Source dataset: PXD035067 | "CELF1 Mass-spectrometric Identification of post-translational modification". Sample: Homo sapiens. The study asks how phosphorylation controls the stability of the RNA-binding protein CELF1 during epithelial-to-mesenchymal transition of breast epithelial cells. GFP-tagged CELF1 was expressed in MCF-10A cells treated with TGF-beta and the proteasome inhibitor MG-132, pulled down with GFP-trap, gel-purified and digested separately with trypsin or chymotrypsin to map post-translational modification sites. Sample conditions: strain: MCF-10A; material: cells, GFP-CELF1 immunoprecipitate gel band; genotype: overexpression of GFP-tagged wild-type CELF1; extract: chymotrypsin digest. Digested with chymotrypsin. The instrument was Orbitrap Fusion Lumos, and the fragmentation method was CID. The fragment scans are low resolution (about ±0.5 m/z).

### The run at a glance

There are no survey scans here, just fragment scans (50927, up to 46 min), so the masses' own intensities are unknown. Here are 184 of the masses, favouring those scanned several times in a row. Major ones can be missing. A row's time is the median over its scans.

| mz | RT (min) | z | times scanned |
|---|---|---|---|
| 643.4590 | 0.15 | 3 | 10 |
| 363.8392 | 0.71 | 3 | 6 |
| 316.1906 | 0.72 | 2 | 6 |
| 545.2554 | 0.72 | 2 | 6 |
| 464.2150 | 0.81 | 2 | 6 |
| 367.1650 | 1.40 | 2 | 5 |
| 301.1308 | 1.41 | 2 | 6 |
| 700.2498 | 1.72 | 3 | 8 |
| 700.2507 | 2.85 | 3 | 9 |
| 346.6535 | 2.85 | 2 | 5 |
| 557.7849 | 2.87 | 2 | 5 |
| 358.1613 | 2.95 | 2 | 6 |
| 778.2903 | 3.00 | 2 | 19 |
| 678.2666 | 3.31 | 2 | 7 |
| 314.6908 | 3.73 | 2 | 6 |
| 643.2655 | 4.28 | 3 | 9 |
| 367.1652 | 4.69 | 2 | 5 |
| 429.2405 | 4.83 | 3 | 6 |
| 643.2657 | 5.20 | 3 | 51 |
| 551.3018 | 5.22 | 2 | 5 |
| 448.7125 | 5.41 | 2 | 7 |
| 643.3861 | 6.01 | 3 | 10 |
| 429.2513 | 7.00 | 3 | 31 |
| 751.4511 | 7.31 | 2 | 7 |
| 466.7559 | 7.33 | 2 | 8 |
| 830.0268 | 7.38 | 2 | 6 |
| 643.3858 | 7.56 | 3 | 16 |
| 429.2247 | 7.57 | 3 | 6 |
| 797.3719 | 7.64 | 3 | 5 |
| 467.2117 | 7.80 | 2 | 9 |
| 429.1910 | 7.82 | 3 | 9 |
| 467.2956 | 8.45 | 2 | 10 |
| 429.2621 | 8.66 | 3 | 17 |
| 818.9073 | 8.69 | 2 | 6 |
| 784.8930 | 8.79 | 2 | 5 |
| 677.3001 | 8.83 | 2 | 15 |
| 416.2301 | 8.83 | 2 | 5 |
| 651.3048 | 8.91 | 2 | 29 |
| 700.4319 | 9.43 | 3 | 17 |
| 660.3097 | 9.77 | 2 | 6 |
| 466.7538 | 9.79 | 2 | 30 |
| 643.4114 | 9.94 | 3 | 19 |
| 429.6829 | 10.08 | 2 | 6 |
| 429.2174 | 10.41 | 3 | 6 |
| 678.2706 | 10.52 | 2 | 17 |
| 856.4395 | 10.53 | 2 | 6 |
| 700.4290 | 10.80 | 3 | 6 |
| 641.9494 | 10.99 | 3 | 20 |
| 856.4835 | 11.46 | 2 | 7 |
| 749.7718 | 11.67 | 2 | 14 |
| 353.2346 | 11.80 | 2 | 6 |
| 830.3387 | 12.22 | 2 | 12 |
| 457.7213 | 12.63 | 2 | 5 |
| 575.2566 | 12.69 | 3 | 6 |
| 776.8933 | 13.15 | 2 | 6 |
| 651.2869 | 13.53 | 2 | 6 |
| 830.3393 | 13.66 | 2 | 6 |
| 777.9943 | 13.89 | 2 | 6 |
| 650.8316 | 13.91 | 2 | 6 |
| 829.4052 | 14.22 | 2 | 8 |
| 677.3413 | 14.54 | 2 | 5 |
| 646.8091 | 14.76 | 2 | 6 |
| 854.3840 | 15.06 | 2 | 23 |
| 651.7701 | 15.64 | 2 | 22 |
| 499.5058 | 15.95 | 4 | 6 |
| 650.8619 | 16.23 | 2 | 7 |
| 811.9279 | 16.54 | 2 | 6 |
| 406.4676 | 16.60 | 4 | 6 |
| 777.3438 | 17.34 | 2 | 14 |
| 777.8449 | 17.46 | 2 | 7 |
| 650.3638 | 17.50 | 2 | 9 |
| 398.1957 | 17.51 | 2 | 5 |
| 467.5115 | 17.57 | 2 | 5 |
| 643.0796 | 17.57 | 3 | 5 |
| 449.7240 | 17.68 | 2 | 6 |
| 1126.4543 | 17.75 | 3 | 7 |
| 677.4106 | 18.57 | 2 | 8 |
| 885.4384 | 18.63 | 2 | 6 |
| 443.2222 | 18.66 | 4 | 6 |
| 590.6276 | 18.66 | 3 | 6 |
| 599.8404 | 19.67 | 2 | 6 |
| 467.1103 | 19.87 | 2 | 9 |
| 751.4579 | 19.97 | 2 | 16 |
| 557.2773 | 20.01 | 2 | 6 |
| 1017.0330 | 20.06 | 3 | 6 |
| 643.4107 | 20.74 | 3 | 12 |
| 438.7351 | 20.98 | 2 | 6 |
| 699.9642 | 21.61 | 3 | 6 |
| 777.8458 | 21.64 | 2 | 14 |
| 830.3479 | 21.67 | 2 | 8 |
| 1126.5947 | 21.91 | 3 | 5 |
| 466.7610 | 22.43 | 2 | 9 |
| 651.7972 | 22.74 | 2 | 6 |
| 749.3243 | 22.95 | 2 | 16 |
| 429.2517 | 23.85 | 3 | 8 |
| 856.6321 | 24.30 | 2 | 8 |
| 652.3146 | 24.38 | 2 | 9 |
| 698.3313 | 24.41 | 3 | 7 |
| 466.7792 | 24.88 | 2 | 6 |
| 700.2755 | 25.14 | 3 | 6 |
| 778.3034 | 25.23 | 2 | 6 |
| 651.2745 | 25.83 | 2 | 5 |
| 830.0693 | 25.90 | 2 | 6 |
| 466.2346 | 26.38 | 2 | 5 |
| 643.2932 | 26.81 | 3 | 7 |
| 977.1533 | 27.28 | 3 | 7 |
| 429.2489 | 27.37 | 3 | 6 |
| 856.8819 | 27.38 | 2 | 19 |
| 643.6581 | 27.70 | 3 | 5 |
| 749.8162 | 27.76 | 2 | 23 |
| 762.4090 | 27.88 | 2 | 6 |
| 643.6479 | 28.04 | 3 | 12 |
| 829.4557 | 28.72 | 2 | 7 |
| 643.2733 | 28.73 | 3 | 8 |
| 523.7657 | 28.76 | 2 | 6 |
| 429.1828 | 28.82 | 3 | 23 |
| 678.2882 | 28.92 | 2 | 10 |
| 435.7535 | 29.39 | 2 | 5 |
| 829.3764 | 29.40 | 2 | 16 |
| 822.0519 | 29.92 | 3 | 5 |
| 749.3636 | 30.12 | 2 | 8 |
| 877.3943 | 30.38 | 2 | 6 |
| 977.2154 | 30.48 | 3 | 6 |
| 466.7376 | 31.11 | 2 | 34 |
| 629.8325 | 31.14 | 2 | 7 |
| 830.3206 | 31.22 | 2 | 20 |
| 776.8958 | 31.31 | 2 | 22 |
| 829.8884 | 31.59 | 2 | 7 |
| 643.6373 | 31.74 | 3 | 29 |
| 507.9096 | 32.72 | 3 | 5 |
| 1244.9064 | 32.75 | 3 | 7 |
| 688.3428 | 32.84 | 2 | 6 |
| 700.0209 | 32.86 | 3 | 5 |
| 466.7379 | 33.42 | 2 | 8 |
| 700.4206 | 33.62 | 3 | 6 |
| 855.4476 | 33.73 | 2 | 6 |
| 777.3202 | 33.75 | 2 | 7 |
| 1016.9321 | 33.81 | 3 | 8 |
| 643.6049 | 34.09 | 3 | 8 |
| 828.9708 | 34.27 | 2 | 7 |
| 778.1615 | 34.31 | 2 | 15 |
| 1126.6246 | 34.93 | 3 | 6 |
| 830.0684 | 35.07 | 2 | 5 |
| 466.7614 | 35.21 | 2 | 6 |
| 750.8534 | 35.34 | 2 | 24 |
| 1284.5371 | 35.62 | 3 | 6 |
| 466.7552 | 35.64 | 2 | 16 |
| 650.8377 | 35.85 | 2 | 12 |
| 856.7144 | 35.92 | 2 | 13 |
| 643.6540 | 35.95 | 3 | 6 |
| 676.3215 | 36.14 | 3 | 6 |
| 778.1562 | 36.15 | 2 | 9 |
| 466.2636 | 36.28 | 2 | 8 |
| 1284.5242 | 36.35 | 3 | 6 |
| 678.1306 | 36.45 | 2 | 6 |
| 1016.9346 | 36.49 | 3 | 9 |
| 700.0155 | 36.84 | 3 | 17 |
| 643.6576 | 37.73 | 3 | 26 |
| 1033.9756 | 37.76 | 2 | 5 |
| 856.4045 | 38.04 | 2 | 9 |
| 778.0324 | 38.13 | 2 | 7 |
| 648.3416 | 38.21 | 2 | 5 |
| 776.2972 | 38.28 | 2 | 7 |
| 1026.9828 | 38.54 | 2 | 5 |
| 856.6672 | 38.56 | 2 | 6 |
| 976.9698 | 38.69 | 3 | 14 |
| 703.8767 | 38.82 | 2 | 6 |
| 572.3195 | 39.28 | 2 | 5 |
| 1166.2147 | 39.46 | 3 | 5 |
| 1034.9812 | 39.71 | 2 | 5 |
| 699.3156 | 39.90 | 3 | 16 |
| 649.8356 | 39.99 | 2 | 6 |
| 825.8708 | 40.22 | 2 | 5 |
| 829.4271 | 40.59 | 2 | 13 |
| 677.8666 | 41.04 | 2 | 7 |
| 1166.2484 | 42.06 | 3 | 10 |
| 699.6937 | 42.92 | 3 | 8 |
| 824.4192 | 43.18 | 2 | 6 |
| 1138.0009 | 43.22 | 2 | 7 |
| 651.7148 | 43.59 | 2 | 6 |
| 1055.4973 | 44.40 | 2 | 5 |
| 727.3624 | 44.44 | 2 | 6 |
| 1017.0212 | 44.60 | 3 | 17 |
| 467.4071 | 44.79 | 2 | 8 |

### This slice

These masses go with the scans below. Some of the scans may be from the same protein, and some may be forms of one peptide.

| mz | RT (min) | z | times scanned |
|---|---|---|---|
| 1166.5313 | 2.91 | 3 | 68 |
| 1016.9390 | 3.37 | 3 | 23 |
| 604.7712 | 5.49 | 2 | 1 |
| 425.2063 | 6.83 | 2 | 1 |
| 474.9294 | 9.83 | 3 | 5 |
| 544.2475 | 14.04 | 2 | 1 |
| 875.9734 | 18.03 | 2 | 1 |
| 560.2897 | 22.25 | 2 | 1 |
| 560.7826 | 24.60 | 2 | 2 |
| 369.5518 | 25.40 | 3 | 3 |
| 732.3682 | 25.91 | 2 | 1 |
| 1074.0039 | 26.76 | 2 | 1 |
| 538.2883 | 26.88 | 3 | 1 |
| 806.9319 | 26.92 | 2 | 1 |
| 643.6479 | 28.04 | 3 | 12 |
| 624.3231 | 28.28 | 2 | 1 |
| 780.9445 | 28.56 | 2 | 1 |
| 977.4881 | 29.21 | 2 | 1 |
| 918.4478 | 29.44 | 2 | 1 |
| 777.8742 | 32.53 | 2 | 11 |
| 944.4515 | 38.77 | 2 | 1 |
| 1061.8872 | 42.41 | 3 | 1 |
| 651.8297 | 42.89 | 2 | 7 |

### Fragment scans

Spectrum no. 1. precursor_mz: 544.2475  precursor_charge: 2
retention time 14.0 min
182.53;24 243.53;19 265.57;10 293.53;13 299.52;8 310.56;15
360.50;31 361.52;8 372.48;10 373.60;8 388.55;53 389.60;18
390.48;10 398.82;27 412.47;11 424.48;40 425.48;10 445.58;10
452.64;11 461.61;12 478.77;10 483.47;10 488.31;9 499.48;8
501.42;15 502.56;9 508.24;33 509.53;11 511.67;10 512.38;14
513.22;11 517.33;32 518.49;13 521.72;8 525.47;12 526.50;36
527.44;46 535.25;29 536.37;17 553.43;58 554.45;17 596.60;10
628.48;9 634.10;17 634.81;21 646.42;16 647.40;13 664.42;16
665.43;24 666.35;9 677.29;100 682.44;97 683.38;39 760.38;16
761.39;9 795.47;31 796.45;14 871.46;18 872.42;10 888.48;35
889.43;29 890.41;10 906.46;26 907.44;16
Top hit: EYIEENKY
Assignment confidence: very strong, 99%
Protein: Heterogeneous nuclear ribonucleoprotein U (HNRNPU, Q00839)
Marked peaks:
- y5, 682.44
- y4, 553.43
- y3, 424.48
- y5 13C, 683.38
- b7-H2O, 888.48
- b4-H2O, 517.33
- y6, 795.47
- b7, 906.46
- y5-NH3, 665.43
- y4 13C, 554.45
- b5-H2O, 646.42
- b7 13C, 907.44
- b6-H2O, 760.38
- b5, 664.42
- y6 13C, 796.45
- b4-H2O 13C, 518.49
- y3 13C, 425.48
- y5-NH3 13C, 666.35

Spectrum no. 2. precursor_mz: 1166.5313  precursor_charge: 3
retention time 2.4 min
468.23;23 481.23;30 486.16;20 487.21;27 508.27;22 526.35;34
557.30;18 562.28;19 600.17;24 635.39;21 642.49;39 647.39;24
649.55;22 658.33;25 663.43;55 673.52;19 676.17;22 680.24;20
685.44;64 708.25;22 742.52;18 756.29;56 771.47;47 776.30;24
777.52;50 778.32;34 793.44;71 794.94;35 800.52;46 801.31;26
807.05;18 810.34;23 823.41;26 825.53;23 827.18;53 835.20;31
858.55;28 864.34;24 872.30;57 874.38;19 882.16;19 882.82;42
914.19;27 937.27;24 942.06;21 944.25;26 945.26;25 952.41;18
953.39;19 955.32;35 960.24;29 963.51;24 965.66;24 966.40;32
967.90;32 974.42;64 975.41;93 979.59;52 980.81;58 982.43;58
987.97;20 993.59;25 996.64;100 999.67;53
Top hit: unassigned

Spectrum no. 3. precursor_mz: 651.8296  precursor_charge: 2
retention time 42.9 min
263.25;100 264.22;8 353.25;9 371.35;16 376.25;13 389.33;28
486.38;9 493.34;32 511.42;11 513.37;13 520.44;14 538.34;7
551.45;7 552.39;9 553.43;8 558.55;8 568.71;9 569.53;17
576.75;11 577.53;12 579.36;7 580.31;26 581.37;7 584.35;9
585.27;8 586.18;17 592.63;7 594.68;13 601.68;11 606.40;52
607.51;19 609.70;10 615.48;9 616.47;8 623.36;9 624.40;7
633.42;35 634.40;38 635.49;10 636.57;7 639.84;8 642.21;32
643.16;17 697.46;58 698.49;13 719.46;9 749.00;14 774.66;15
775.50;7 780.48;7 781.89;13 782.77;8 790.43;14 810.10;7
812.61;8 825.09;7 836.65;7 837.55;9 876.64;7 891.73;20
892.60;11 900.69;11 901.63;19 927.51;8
Top hit: LQAAEAIDDIPF
Assignment confidence: very strong, 99%
Protein: Protein disulfide-isomerase (P4HB, P07237)
Marked peaks:
- y2, 263.25
- b7, 697.46
- y5, 606.40
- y5 13C, 607.51
- y7, 790.43
- b7 13C, 698.49
- y3, 376.25
- b5, 513.37
- y6, 719.46
- b6, 584.35
- b8, 812.61
- b9, 927.51

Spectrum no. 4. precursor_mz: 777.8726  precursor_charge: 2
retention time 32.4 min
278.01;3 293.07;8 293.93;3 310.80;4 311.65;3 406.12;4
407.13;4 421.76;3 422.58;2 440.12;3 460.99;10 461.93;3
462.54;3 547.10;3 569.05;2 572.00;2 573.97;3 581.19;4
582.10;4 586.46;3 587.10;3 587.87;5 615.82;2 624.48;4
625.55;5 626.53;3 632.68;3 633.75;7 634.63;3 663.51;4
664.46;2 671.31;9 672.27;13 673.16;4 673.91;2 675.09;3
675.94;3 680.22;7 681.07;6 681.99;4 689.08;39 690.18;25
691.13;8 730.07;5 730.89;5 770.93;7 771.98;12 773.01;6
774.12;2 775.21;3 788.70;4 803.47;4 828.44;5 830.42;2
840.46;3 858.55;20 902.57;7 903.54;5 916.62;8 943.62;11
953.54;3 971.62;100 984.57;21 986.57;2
Top hit: unknown

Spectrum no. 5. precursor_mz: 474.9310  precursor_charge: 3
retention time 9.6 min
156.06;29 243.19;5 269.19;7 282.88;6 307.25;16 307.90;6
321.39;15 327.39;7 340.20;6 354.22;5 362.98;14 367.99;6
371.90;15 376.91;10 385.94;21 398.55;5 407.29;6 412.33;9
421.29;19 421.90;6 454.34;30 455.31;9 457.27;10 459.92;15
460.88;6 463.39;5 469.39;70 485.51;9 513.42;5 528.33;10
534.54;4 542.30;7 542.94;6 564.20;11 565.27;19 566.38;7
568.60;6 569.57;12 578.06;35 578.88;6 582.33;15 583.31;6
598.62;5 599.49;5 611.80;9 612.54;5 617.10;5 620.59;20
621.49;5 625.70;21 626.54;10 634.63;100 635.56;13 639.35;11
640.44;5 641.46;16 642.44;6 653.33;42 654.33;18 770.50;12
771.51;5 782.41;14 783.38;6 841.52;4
Top hit: RKSPAFPGELAHL
Assignment confidence: strong, 95%
Protein: Protein FAM181A (FAM181A, Q8N9Y4)
Marked peaks:
- b4, 469.39
- b11(2+), 578.06
- b8(2+), 421.29
- y5, 582.33
- y6, 639.35
- b8-H2O(2+), 412.33
- b10(2+), 542.30
- y2, 269.19
- y3, 340.20
- y5 13C, 583.31
- y6 13C, 640.44
- b3-H2O, 354.22
- b8, 841.52

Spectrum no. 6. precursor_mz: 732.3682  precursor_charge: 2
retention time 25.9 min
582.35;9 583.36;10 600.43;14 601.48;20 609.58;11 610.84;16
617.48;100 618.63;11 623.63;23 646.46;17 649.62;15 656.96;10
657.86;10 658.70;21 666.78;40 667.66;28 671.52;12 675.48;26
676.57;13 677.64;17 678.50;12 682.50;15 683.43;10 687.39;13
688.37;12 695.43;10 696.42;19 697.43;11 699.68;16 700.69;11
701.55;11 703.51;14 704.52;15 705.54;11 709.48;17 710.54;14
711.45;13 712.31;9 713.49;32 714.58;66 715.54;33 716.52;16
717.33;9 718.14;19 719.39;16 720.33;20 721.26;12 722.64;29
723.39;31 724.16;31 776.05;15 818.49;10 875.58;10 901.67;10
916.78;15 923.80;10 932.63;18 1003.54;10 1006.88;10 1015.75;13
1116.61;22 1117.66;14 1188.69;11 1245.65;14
Top hit: FQKLENDQIESL
Assignment confidence: very strong, 99%
Protein: Methionine--tRNA ligase, cytoplasmic (MARS1, P56192)
Marked peaks:
- b11(2+), 666.78
- precursor-H2O(2+), 723.39
- b9, 1116.61
- b5, 646.46
- y6, 704.52
- b9 13C, 1117.66
- b10, 1245.65
- y10, 1188.69
- b8, 1003.54
- y7, 818.49

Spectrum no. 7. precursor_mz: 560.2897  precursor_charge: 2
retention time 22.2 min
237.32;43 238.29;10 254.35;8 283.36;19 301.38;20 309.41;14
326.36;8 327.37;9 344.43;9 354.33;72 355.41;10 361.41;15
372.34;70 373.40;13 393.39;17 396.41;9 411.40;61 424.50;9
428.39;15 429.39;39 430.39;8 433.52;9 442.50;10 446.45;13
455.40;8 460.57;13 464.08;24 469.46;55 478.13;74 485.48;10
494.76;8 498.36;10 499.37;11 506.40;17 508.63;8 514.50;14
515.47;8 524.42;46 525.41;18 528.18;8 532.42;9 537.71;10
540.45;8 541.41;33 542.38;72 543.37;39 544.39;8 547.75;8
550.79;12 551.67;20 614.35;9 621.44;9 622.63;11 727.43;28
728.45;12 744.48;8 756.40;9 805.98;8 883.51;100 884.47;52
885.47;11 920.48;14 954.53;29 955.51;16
Top hit: AKNGQDLGVAF
Assignment confidence: very strong, 99%
Protein: Heterogeneous nuclear ribonucleoprotein U (HNRNPU, Q00839)
Marked peaks:
- b9, 883.51
- b4-NH3, 354.33
- b9 13C, 884.47
- y2, 237.32
- b10, 954.53
- b7, 727.43
- y4, 393.39
- y5, 506.40
- b10 13C, 955.51
- y9, 920.48
- b7 13C, 728.45
- b5, 499.37
- b4-NH3 13C, 355.41
- b6, 614.35
- y6, 621.44

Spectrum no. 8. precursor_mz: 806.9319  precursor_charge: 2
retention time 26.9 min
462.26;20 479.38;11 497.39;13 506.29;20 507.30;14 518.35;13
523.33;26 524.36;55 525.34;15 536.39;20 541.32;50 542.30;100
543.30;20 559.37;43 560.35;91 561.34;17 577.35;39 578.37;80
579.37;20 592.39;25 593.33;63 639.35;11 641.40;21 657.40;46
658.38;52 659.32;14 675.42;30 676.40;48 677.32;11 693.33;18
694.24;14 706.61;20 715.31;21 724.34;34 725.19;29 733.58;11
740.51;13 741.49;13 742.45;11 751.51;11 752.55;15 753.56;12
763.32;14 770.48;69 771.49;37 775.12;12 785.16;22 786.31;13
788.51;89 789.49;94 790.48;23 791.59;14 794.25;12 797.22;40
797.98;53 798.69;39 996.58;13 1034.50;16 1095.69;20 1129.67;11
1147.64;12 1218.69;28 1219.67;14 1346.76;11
Top hit: IFQEVKSSDIAKTF
Assignment confidence: very strong, 99%
Protein: Plastin-3 (PLS3, P13797)
Marked peaks:
- precursor-H2O(2+), 797.98
- b13(2+), 724.34
- b11, 1218.69
- y10, 1095.69
- b9, 1034.50
- b11 13C, 1219.67
- b4, 518.35
- y9, 996.58
- b10, 1147.64
- b12, 1346.76
- b10-H2O, 1129.67

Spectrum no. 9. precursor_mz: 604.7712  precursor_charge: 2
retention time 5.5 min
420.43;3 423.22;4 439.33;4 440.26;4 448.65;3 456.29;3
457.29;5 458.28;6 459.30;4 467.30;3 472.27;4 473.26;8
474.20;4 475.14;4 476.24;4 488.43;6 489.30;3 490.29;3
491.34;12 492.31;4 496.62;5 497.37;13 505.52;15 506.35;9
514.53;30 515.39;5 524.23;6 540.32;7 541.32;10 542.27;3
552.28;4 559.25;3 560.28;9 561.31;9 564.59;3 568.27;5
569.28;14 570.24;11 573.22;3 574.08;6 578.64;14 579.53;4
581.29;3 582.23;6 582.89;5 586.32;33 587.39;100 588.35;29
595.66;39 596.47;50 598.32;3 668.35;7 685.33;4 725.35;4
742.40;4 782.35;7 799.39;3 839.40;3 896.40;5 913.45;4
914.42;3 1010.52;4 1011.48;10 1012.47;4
Top hit: QNR[Dimethyl]GGGSGGGGNY
Assignment confidence: weak, 45%
Protein: Heterogeneous nuclear ribonucleoprotein U-like protein 1 (HNRNPUL1, Q9BUJ2), if the peptide is right
Marked peaks:
- precursor-H2O(2+), 595.66
- b12(2+), 514.53
- b5, 541.32
- b11-NH3, 896.40
- b12-NH3, 1010.52
- b11, 913.45
- b7, 685.33
- b8, 742.40
- b10-NH3, 839.40
- b6, 598.32
- b6-NH3, 581.29
- b9, 799.39
- b5 13C, 542.27
- a4, 456.29
- b11 13C, 914.42

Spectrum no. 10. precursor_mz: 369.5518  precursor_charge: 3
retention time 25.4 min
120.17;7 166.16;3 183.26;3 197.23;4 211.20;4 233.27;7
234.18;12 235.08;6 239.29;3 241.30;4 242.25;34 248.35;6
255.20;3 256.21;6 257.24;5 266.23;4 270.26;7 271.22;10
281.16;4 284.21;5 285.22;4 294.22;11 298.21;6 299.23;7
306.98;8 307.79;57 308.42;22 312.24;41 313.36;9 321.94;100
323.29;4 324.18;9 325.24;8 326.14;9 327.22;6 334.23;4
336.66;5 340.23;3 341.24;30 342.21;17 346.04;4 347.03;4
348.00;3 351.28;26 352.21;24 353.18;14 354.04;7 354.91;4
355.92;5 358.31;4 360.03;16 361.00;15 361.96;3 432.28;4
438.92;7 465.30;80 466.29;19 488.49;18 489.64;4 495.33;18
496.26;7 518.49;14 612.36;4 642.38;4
Top hit: AGRPLFPHVL
Assignment confidence: very strong, 99%
Protein: Heterogeneous nuclear ribonucleoprotein U (HNRNPU, Q00839)
Marked peaks:
- b6(2+), 321.94
- y4, 465.30
- y4 13C, 466.29
- b9(2+), 488.49
- b5, 495.33
- y9(2+), 518.49
- b9(3+), 326.14
- y5(2+), 306.98
- imm. F, 120.17
- b5 13C, 496.26
- y5, 612.36
- b6, 642.38

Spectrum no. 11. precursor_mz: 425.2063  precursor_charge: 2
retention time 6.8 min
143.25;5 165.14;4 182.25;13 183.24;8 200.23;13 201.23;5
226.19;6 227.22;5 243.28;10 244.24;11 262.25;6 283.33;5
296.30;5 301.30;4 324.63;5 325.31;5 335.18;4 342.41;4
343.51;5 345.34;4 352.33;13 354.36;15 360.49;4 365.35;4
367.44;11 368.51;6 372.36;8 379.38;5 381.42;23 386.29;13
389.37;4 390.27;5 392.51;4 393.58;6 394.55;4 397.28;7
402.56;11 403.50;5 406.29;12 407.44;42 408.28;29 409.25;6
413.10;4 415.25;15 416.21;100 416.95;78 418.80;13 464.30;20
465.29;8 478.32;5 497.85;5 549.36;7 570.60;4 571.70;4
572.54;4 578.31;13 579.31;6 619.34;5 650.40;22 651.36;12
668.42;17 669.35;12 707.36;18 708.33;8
Top hit: AAENPGKY
Assignment confidence: very strong, 99%
Protein: Heterogeneous nuclear ribonucleoprotein U (HNRNPU, Q00839)
Marked peaks:
- precursor-H2O(2+), 416.21
- b7-H2O, 650.40
- y4, 464.30
- y6, 707.36
- b7, 668.42
- y6(2+), 354.36
- b4, 386.29
- y1, 182.25
- y5, 578.31
- y3, 367.44
- a3, 244.24
- y6 13C, 708.33
- y5 13C, 579.31
- b2, 143.25

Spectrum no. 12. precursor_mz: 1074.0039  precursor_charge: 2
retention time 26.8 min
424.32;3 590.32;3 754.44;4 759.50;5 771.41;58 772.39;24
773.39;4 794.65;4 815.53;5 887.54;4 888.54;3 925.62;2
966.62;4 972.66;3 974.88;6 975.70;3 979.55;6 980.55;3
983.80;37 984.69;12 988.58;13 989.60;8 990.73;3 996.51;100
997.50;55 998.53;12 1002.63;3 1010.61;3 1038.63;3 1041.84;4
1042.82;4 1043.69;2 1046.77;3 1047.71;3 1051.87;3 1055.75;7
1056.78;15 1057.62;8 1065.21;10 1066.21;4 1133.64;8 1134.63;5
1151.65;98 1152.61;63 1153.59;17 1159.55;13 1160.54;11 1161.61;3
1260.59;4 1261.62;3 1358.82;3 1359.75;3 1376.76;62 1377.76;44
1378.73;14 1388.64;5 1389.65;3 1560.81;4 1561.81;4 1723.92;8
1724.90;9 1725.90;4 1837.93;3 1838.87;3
Top hit: TPPPPPTAQTYPQPSYNQY
Assignment confidence: strong, 90%
Protein: Heterogeneous nuclear ribonucleoprotein U-like protein 1 (HNRNPUL1, Q9BUJ2)
Marked peaks:
- y8, 996.51
- b11, 1151.65
- b11 13C, 1152.61
- b13, 1376.76
- y6, 771.41
- y8 13C, 997.50
- b13 13C, 1377.76
- y6 13C, 772.39
- b10, 988.58
- y9, 1159.55
- y9 13C, 1160.54
- precursor-H2O(2+), 1065.21
- b16 13C, 1724.90
- b10 13C, 989.60
- b11-H2O, 1133.64
- b16, 1723.92
- y8-NH3, 979.55
- b8, 759.50
- y11, 1388.64
- y6-NH3, 754.44
- y10, 1260.59
- b9, 887.54
- y11 13C, 1389.65
- y3, 424.32
- b13-H2O, 1358.82
- y10 13C, 1261.62
- b17 13C, 1838.87
- y8-NH3 13C, 980.55
- b17, 1837.93

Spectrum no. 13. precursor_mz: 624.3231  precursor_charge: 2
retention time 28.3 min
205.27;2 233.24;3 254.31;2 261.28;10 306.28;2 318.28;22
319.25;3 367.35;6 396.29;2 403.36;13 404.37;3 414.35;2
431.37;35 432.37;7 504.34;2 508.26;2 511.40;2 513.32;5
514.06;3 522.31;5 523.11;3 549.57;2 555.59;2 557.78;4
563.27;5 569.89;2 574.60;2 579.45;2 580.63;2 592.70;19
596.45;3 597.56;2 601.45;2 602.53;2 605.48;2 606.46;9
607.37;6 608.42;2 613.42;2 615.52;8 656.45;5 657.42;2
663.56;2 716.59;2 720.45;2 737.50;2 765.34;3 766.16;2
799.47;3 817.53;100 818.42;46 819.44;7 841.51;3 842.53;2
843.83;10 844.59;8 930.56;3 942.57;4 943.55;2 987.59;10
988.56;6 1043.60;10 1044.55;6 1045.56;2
Top hit: M[Oxidation]IGLPGAGKTTW
Assignment confidence: very strong, 99%
Protein: Heterogeneous nuclear ribonucleoprotein U (HNRNPU, Q00839)
Marked peaks:
- y8, 817.53
- y8 13C, 818.42
- b4, 431.37
- b3, 318.28
- a4, 403.36
- y10, 987.59
- b2, 261.28
- b11, 1043.60
- precursor-H2O(2+), 615.52
- b4 13C, 432.37
- b11 13C, 1044.55
- y10 13C, 988.56
- b7, 656.45
- b10, 942.57
- a2, 233.24
- y9, 930.56
- b9, 841.51
- y8-H2O, 799.47
- y1, 205.27
- y7, 720.45
- y2, 306.28
- b10 13C, 943.55
- b7 13C, 657.42
- b9 13C, 842.53

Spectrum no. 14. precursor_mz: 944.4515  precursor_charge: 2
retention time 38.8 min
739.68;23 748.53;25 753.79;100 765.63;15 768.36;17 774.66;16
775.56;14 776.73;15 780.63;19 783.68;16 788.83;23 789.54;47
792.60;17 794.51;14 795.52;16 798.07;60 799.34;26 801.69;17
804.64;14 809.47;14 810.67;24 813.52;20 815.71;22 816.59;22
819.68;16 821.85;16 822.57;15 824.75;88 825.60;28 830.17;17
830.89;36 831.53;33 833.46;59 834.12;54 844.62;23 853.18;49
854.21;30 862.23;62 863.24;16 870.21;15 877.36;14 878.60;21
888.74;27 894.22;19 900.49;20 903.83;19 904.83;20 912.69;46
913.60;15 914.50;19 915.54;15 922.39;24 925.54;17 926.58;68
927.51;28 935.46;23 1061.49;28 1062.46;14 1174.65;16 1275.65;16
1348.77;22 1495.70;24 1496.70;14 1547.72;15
Top hit: NILGTNTIM[Oxidation]DKMM[Oxidation]VAGF
Assignment confidence: moderate, 70%
Alternatives: NILGTNTIM[Oxidation]DKM[Oxidation]MVAGF, very weak, 25%
Protein: Heterogeneous nuclear ribonucleoprotein U (HNRNPU, Q00839)
Marked peaks for the first candidate:
- b16(2+), 862.23
- b14(2+), 798.07
- b15(2+), 833.46
- y15(2+), 830.89
- y9, 1061.49
- y7, 799.34
- b13, 1495.70
- precursor-H2O(2+), 935.46
- b12, 1348.77
- y8, 914.50
- y10, 1174.65
- y11, 1275.65
- y14, 1547.72
- y9 13C, 1062.46
- b8-H2O, 809.47
- b13 13C, 1496.70

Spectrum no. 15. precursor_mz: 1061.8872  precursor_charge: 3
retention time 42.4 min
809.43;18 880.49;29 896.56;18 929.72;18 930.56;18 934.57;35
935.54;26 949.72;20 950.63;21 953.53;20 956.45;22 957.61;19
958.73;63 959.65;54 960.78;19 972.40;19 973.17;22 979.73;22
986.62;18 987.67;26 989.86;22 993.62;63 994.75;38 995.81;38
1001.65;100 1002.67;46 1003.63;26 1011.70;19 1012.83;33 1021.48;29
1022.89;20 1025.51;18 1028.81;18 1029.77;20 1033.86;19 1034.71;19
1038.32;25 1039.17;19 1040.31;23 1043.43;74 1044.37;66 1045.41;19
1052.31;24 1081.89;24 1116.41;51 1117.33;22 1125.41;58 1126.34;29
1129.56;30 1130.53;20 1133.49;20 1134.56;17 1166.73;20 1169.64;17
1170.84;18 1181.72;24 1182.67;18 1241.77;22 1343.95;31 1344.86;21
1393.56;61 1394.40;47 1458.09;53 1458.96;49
Top hit: VATNVAARGLDIPEVDLVIQSSPPKDVESY selected as M+1
Assignment confidence: strong, 90%
Protein: Nucleolar RNA helicase 2 (DDX21, Q9NR30)
Marked peaks:
- y18(2+), 1001.65
- b27(2+), 1393.56
- b22(2+), 1125.41
- b28(2+), 1458.09
- y8, 934.57
- b26(2+), 1343.95
- y9, 1021.48
- b20(2+), 1038.32
- b12, 1181.72
- b21(2+), 1081.89
- b10, 953.53
- b12 13C, 1182.67

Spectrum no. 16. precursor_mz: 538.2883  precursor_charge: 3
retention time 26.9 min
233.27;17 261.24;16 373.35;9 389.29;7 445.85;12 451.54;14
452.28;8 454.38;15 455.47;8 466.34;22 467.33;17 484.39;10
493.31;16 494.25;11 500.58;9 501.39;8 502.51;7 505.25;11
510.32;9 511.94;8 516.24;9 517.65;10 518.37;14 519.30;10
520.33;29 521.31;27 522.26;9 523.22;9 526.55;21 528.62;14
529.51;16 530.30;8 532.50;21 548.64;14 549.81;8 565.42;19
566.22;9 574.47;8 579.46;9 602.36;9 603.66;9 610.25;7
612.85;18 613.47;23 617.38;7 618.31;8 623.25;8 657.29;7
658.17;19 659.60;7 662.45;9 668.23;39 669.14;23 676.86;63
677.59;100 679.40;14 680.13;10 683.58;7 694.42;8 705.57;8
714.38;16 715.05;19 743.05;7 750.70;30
Top hit: IFQEVKSSDIAKTF
Assignment confidence: very strong, 99%
Protein: Plastin-3 (PLS3, P13797)
Marked peaks:
- y12(2+), 676.86
- y13(2+), 750.70
- y4, 466.34
- precursor-H2O(3+), 532.50
- y11(2+), 612.85
- b2, 261.24
- y10(2+), 548.64
- y5, 579.46
- b6(2+), 373.35
- b10(2+), 574.47
- y6, 694.42
- b5, 617.38
- b3, 389.29

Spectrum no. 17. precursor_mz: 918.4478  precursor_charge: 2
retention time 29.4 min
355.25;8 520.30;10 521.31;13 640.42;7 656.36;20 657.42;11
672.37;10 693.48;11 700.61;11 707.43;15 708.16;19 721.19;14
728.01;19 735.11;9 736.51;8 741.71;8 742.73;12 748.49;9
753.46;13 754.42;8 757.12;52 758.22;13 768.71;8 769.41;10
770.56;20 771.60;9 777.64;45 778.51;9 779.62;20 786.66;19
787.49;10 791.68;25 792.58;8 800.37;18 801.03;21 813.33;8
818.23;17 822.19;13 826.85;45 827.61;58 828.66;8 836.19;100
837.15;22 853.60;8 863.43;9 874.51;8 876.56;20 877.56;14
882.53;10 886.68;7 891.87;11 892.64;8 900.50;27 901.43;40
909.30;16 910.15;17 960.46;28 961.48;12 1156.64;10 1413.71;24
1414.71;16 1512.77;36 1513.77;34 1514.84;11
Top hit: IAQQTDTSDPEKVVSAF
Assignment confidence: very strong, 99%
Protein: Ran GTPase-activating protein 1 (RANGAP1, P46060)
Marked peaks:
- b16(2+), 836.19
- b14(2+), 757.12
- b14, 1512.77
- b14 13C, 1513.77
- b9, 960.46
- b13, 1413.71
- y8, 876.56
- b15(2+), 800.37
- b13 13C, 1414.71
- b13(2+), 707.43
- y8 13C, 877.56
- b9 13C, 961.48
- b6-NH3, 640.42

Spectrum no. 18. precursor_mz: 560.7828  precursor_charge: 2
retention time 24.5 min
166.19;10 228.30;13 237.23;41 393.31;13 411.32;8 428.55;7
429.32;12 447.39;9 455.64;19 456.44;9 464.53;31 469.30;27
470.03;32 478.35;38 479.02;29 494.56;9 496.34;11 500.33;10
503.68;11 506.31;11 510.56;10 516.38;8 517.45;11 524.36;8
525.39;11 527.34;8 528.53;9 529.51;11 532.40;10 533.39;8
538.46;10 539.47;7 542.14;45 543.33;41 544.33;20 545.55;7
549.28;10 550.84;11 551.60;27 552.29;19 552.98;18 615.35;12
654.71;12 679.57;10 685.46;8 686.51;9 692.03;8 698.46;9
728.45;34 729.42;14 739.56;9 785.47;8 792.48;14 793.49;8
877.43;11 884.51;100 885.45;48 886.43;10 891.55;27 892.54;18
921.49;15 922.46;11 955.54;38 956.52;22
Against scan 7, this peptide measures about 0.99 Da heavier. Shared peaks include that scan's y2, y4 and y5.
Top hit: AKN[Deamidated]GQDLGVAF
Assignment confidence: strong, 90%
Protein: Heterogeneous nuclear ribonucleoprotein U (HNRNPU, Q00839)
Marked peaks:
- b9, 884.51
- b9 13C, 885.45
- y2, 237.23
- b10(2+), 478.35
- b10, 955.54
- b7, 728.45
- b10 13C, 956.52
- y9, 921.49
- b7 13C, 729.42
- y4, 393.31
- b6, 615.35
- y5, 506.31
- y10(2+), 525.39
- y9 13C, 922.46
- b5, 500.33
- y1, 166.19
- b8, 785.47

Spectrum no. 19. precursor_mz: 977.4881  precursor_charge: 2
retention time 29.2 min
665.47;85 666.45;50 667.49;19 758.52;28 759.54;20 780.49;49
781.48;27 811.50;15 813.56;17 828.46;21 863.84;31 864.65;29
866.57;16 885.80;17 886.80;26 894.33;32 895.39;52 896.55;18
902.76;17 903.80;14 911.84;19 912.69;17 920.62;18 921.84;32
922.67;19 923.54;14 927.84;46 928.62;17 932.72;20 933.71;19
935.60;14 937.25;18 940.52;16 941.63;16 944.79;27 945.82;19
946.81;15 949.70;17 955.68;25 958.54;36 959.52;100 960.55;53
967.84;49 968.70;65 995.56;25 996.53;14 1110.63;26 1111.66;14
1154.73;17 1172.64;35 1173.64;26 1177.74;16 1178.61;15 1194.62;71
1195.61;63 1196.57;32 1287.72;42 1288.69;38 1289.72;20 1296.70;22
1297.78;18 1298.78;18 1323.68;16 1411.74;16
Top hit: LLSLDDSVDETEAVKRY selected as M+1
Assignment confidence: strong, 95%
Protein: Serrate RNA effector molecule homolog (SRRT, Q9BXP5)
Marked peaks:
- precursor-H2O(2+), 967.84
- b9, 958.54
- y15(2+), 863.84
- y9, 1110.63
- y8, 995.56
- y11, 1296.70
- y11 13C, 1297.78
- y16(2+), 920.62
- y7, 866.57
- y12, 1411.74
- b9-H2O, 940.52
- y8 13C, 996.53
- y9 13C, 1111.66

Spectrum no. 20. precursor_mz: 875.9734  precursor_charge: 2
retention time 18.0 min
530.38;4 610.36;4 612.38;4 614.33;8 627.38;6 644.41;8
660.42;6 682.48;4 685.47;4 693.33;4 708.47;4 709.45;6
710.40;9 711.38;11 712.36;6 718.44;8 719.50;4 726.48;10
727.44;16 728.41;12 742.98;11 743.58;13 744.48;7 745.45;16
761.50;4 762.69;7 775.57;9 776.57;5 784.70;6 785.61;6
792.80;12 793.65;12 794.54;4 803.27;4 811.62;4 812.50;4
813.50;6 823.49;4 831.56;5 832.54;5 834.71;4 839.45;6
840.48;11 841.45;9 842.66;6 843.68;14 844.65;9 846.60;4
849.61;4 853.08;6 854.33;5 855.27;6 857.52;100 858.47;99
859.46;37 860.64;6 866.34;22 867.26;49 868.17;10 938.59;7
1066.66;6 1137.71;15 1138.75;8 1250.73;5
Top hit: SGKDLIAQARTGTGKTF
Assignment confidence: very strong, 99%
Protein: Nucleolar RNA helicase 2 (DDX21, Q9NR30)
Marked peaks:
- precursor-H2O(2+), 867.26
- b9-H2O, 866.34
- y11, 1137.71
- b16(2+), 793.65
- b15(2+), 742.98
- y7, 711.38
- b6, 614.33
- y11 13C, 1138.75
- y9, 938.59
- y7 13C, 712.36
- y10, 1066.66
- b8, 813.50
- y12, 1250.73
- y6, 610.36
- b7, 685.47
- y7-H2O, 693.33

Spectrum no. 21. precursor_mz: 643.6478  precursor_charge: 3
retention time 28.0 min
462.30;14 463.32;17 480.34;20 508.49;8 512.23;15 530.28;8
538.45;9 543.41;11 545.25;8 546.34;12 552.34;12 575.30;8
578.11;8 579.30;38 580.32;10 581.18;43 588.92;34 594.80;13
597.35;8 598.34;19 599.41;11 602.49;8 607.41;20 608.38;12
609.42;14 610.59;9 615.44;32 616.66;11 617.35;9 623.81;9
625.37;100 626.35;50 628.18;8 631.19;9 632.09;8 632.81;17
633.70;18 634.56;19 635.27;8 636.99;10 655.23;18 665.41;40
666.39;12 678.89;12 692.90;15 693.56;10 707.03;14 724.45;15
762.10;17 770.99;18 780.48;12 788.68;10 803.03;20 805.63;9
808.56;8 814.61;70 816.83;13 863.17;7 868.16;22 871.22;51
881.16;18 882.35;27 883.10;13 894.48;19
Top hit: not identified

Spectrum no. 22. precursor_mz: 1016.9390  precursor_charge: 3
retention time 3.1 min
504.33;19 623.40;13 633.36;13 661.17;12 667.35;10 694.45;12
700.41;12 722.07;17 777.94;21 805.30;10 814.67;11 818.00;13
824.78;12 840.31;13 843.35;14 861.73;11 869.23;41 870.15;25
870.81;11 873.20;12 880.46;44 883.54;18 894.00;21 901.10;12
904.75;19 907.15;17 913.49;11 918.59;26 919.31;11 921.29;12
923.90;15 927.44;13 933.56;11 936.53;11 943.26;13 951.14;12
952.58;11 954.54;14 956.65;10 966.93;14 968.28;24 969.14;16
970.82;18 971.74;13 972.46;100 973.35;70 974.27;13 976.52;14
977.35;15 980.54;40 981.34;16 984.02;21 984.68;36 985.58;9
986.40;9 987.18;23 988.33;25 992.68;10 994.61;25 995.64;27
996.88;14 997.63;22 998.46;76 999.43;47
Top hit: unassigned

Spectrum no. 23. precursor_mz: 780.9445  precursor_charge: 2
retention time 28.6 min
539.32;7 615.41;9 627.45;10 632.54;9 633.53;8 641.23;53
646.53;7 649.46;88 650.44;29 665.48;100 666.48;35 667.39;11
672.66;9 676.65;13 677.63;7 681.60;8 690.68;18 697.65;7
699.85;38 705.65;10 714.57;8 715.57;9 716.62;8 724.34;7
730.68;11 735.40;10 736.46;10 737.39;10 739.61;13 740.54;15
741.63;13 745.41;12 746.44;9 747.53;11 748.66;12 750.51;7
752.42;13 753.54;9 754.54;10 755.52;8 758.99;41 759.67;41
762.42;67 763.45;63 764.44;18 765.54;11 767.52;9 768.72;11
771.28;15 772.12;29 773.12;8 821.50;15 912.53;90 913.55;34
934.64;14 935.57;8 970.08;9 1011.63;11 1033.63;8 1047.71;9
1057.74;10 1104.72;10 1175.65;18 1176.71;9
Top hit: TQRAAVIGDVIRVY
Assignment confidence: very strong, 99%
Protein: Nucleolar RNA helicase 2 (DDX21, Q9NR30)
Marked peaks:
- b9, 912.53
- y5, 649.46
- b9 13C, 913.55
- y5 13C, 650.44
- precursor-H2O(2+), 772.12
- y6, 764.44
- y11, 1175.65
- b7, 740.54
- y7, 821.50
- y8, 934.64
- y6 13C, 765.54
- y13(2+), 730.68
- b10, 1011.63
- b6, 627.45
- y10, 1104.72
- y11 13C, 1176.71
- y8 13C, 935.57
- y9, 1033.63

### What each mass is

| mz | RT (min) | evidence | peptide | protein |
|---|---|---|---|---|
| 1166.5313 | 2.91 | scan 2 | unknown | - |
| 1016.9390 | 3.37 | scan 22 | unknown | - |
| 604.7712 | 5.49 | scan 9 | QNR[Dimethyl]GGGSGGGGNY (only a guess) | HNRNPUL1, if the peptide is right |
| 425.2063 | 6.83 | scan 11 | AAENPGKY | HNRNPU |
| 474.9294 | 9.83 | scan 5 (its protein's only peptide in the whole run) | RKSPAFPGELAHL | FAM181A (rests on one peptide) |
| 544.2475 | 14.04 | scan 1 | EYIEENKY | HNRNPU |
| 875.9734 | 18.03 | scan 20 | SGKDLIAQARTGTGKTF | DDX21 |
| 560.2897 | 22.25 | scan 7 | AKNGQDLGVAF | HNRNPU |
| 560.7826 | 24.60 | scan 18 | AKN[Deamidated]GQDLGVAF | HNRNPU |
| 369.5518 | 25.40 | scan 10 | AGRPLFPHVL | HNRNPU |
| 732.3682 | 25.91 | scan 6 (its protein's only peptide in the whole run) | FQKLENDQIESL | MARS1 (rests on one peptide) |
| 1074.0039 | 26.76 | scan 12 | TPPPPPTAQTYPQPSYNQY | HNRNPUL1 |
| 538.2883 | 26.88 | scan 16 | IFQEVKSSDIAKTF | PLS3 |
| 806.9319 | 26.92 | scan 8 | IFQEVKSSDIAKTF | PLS3 |
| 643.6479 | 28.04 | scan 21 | unknown | - |
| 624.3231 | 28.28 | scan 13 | M[Oxidation]IGLPGAGKTTW | HNRNPU |
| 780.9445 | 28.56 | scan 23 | TQRAAVIGDVIRVY | DDX21 |
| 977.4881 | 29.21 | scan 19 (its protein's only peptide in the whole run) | LLSLDDSVDETEAVKRY selected as M+1 | SRRT (rests on one peptide) |
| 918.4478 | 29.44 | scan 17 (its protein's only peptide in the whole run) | IAQQTDTSDPEKVVSAF | RANGAP1 (rests on one peptide) |
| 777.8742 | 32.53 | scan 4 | unknown | - |
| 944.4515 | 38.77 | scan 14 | NILGTNTIM[Oxidation]DKMM[Oxidation]VAGF (site uncertain) | HNRNPU |
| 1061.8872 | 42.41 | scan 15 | VATNVAARGLDIPEVDLVIQSSPPKDVESY selected as M+1 | DDX21 |
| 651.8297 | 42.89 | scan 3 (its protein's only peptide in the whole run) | LQAAEAIDDIPF | P4HB (rests on one peptide) |

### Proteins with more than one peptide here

- Scans 1, 7, 10, 11, 13, 14 and 18: 6 peptides of Heterogeneous nuclear ribonucleoprotein U (HNRNPU, Q00839). These scans cover residues 259-266, 422-432, 440-449, 502-513 and 518-542 of its 825 residues.
- Scans 15, 20 and 23: 3 peptides of Nucleolar RNA helicase 2 (DDX21, Q9NR30). These scans cover residues 222-238, 421-434 and 492-521 of its 783 residues.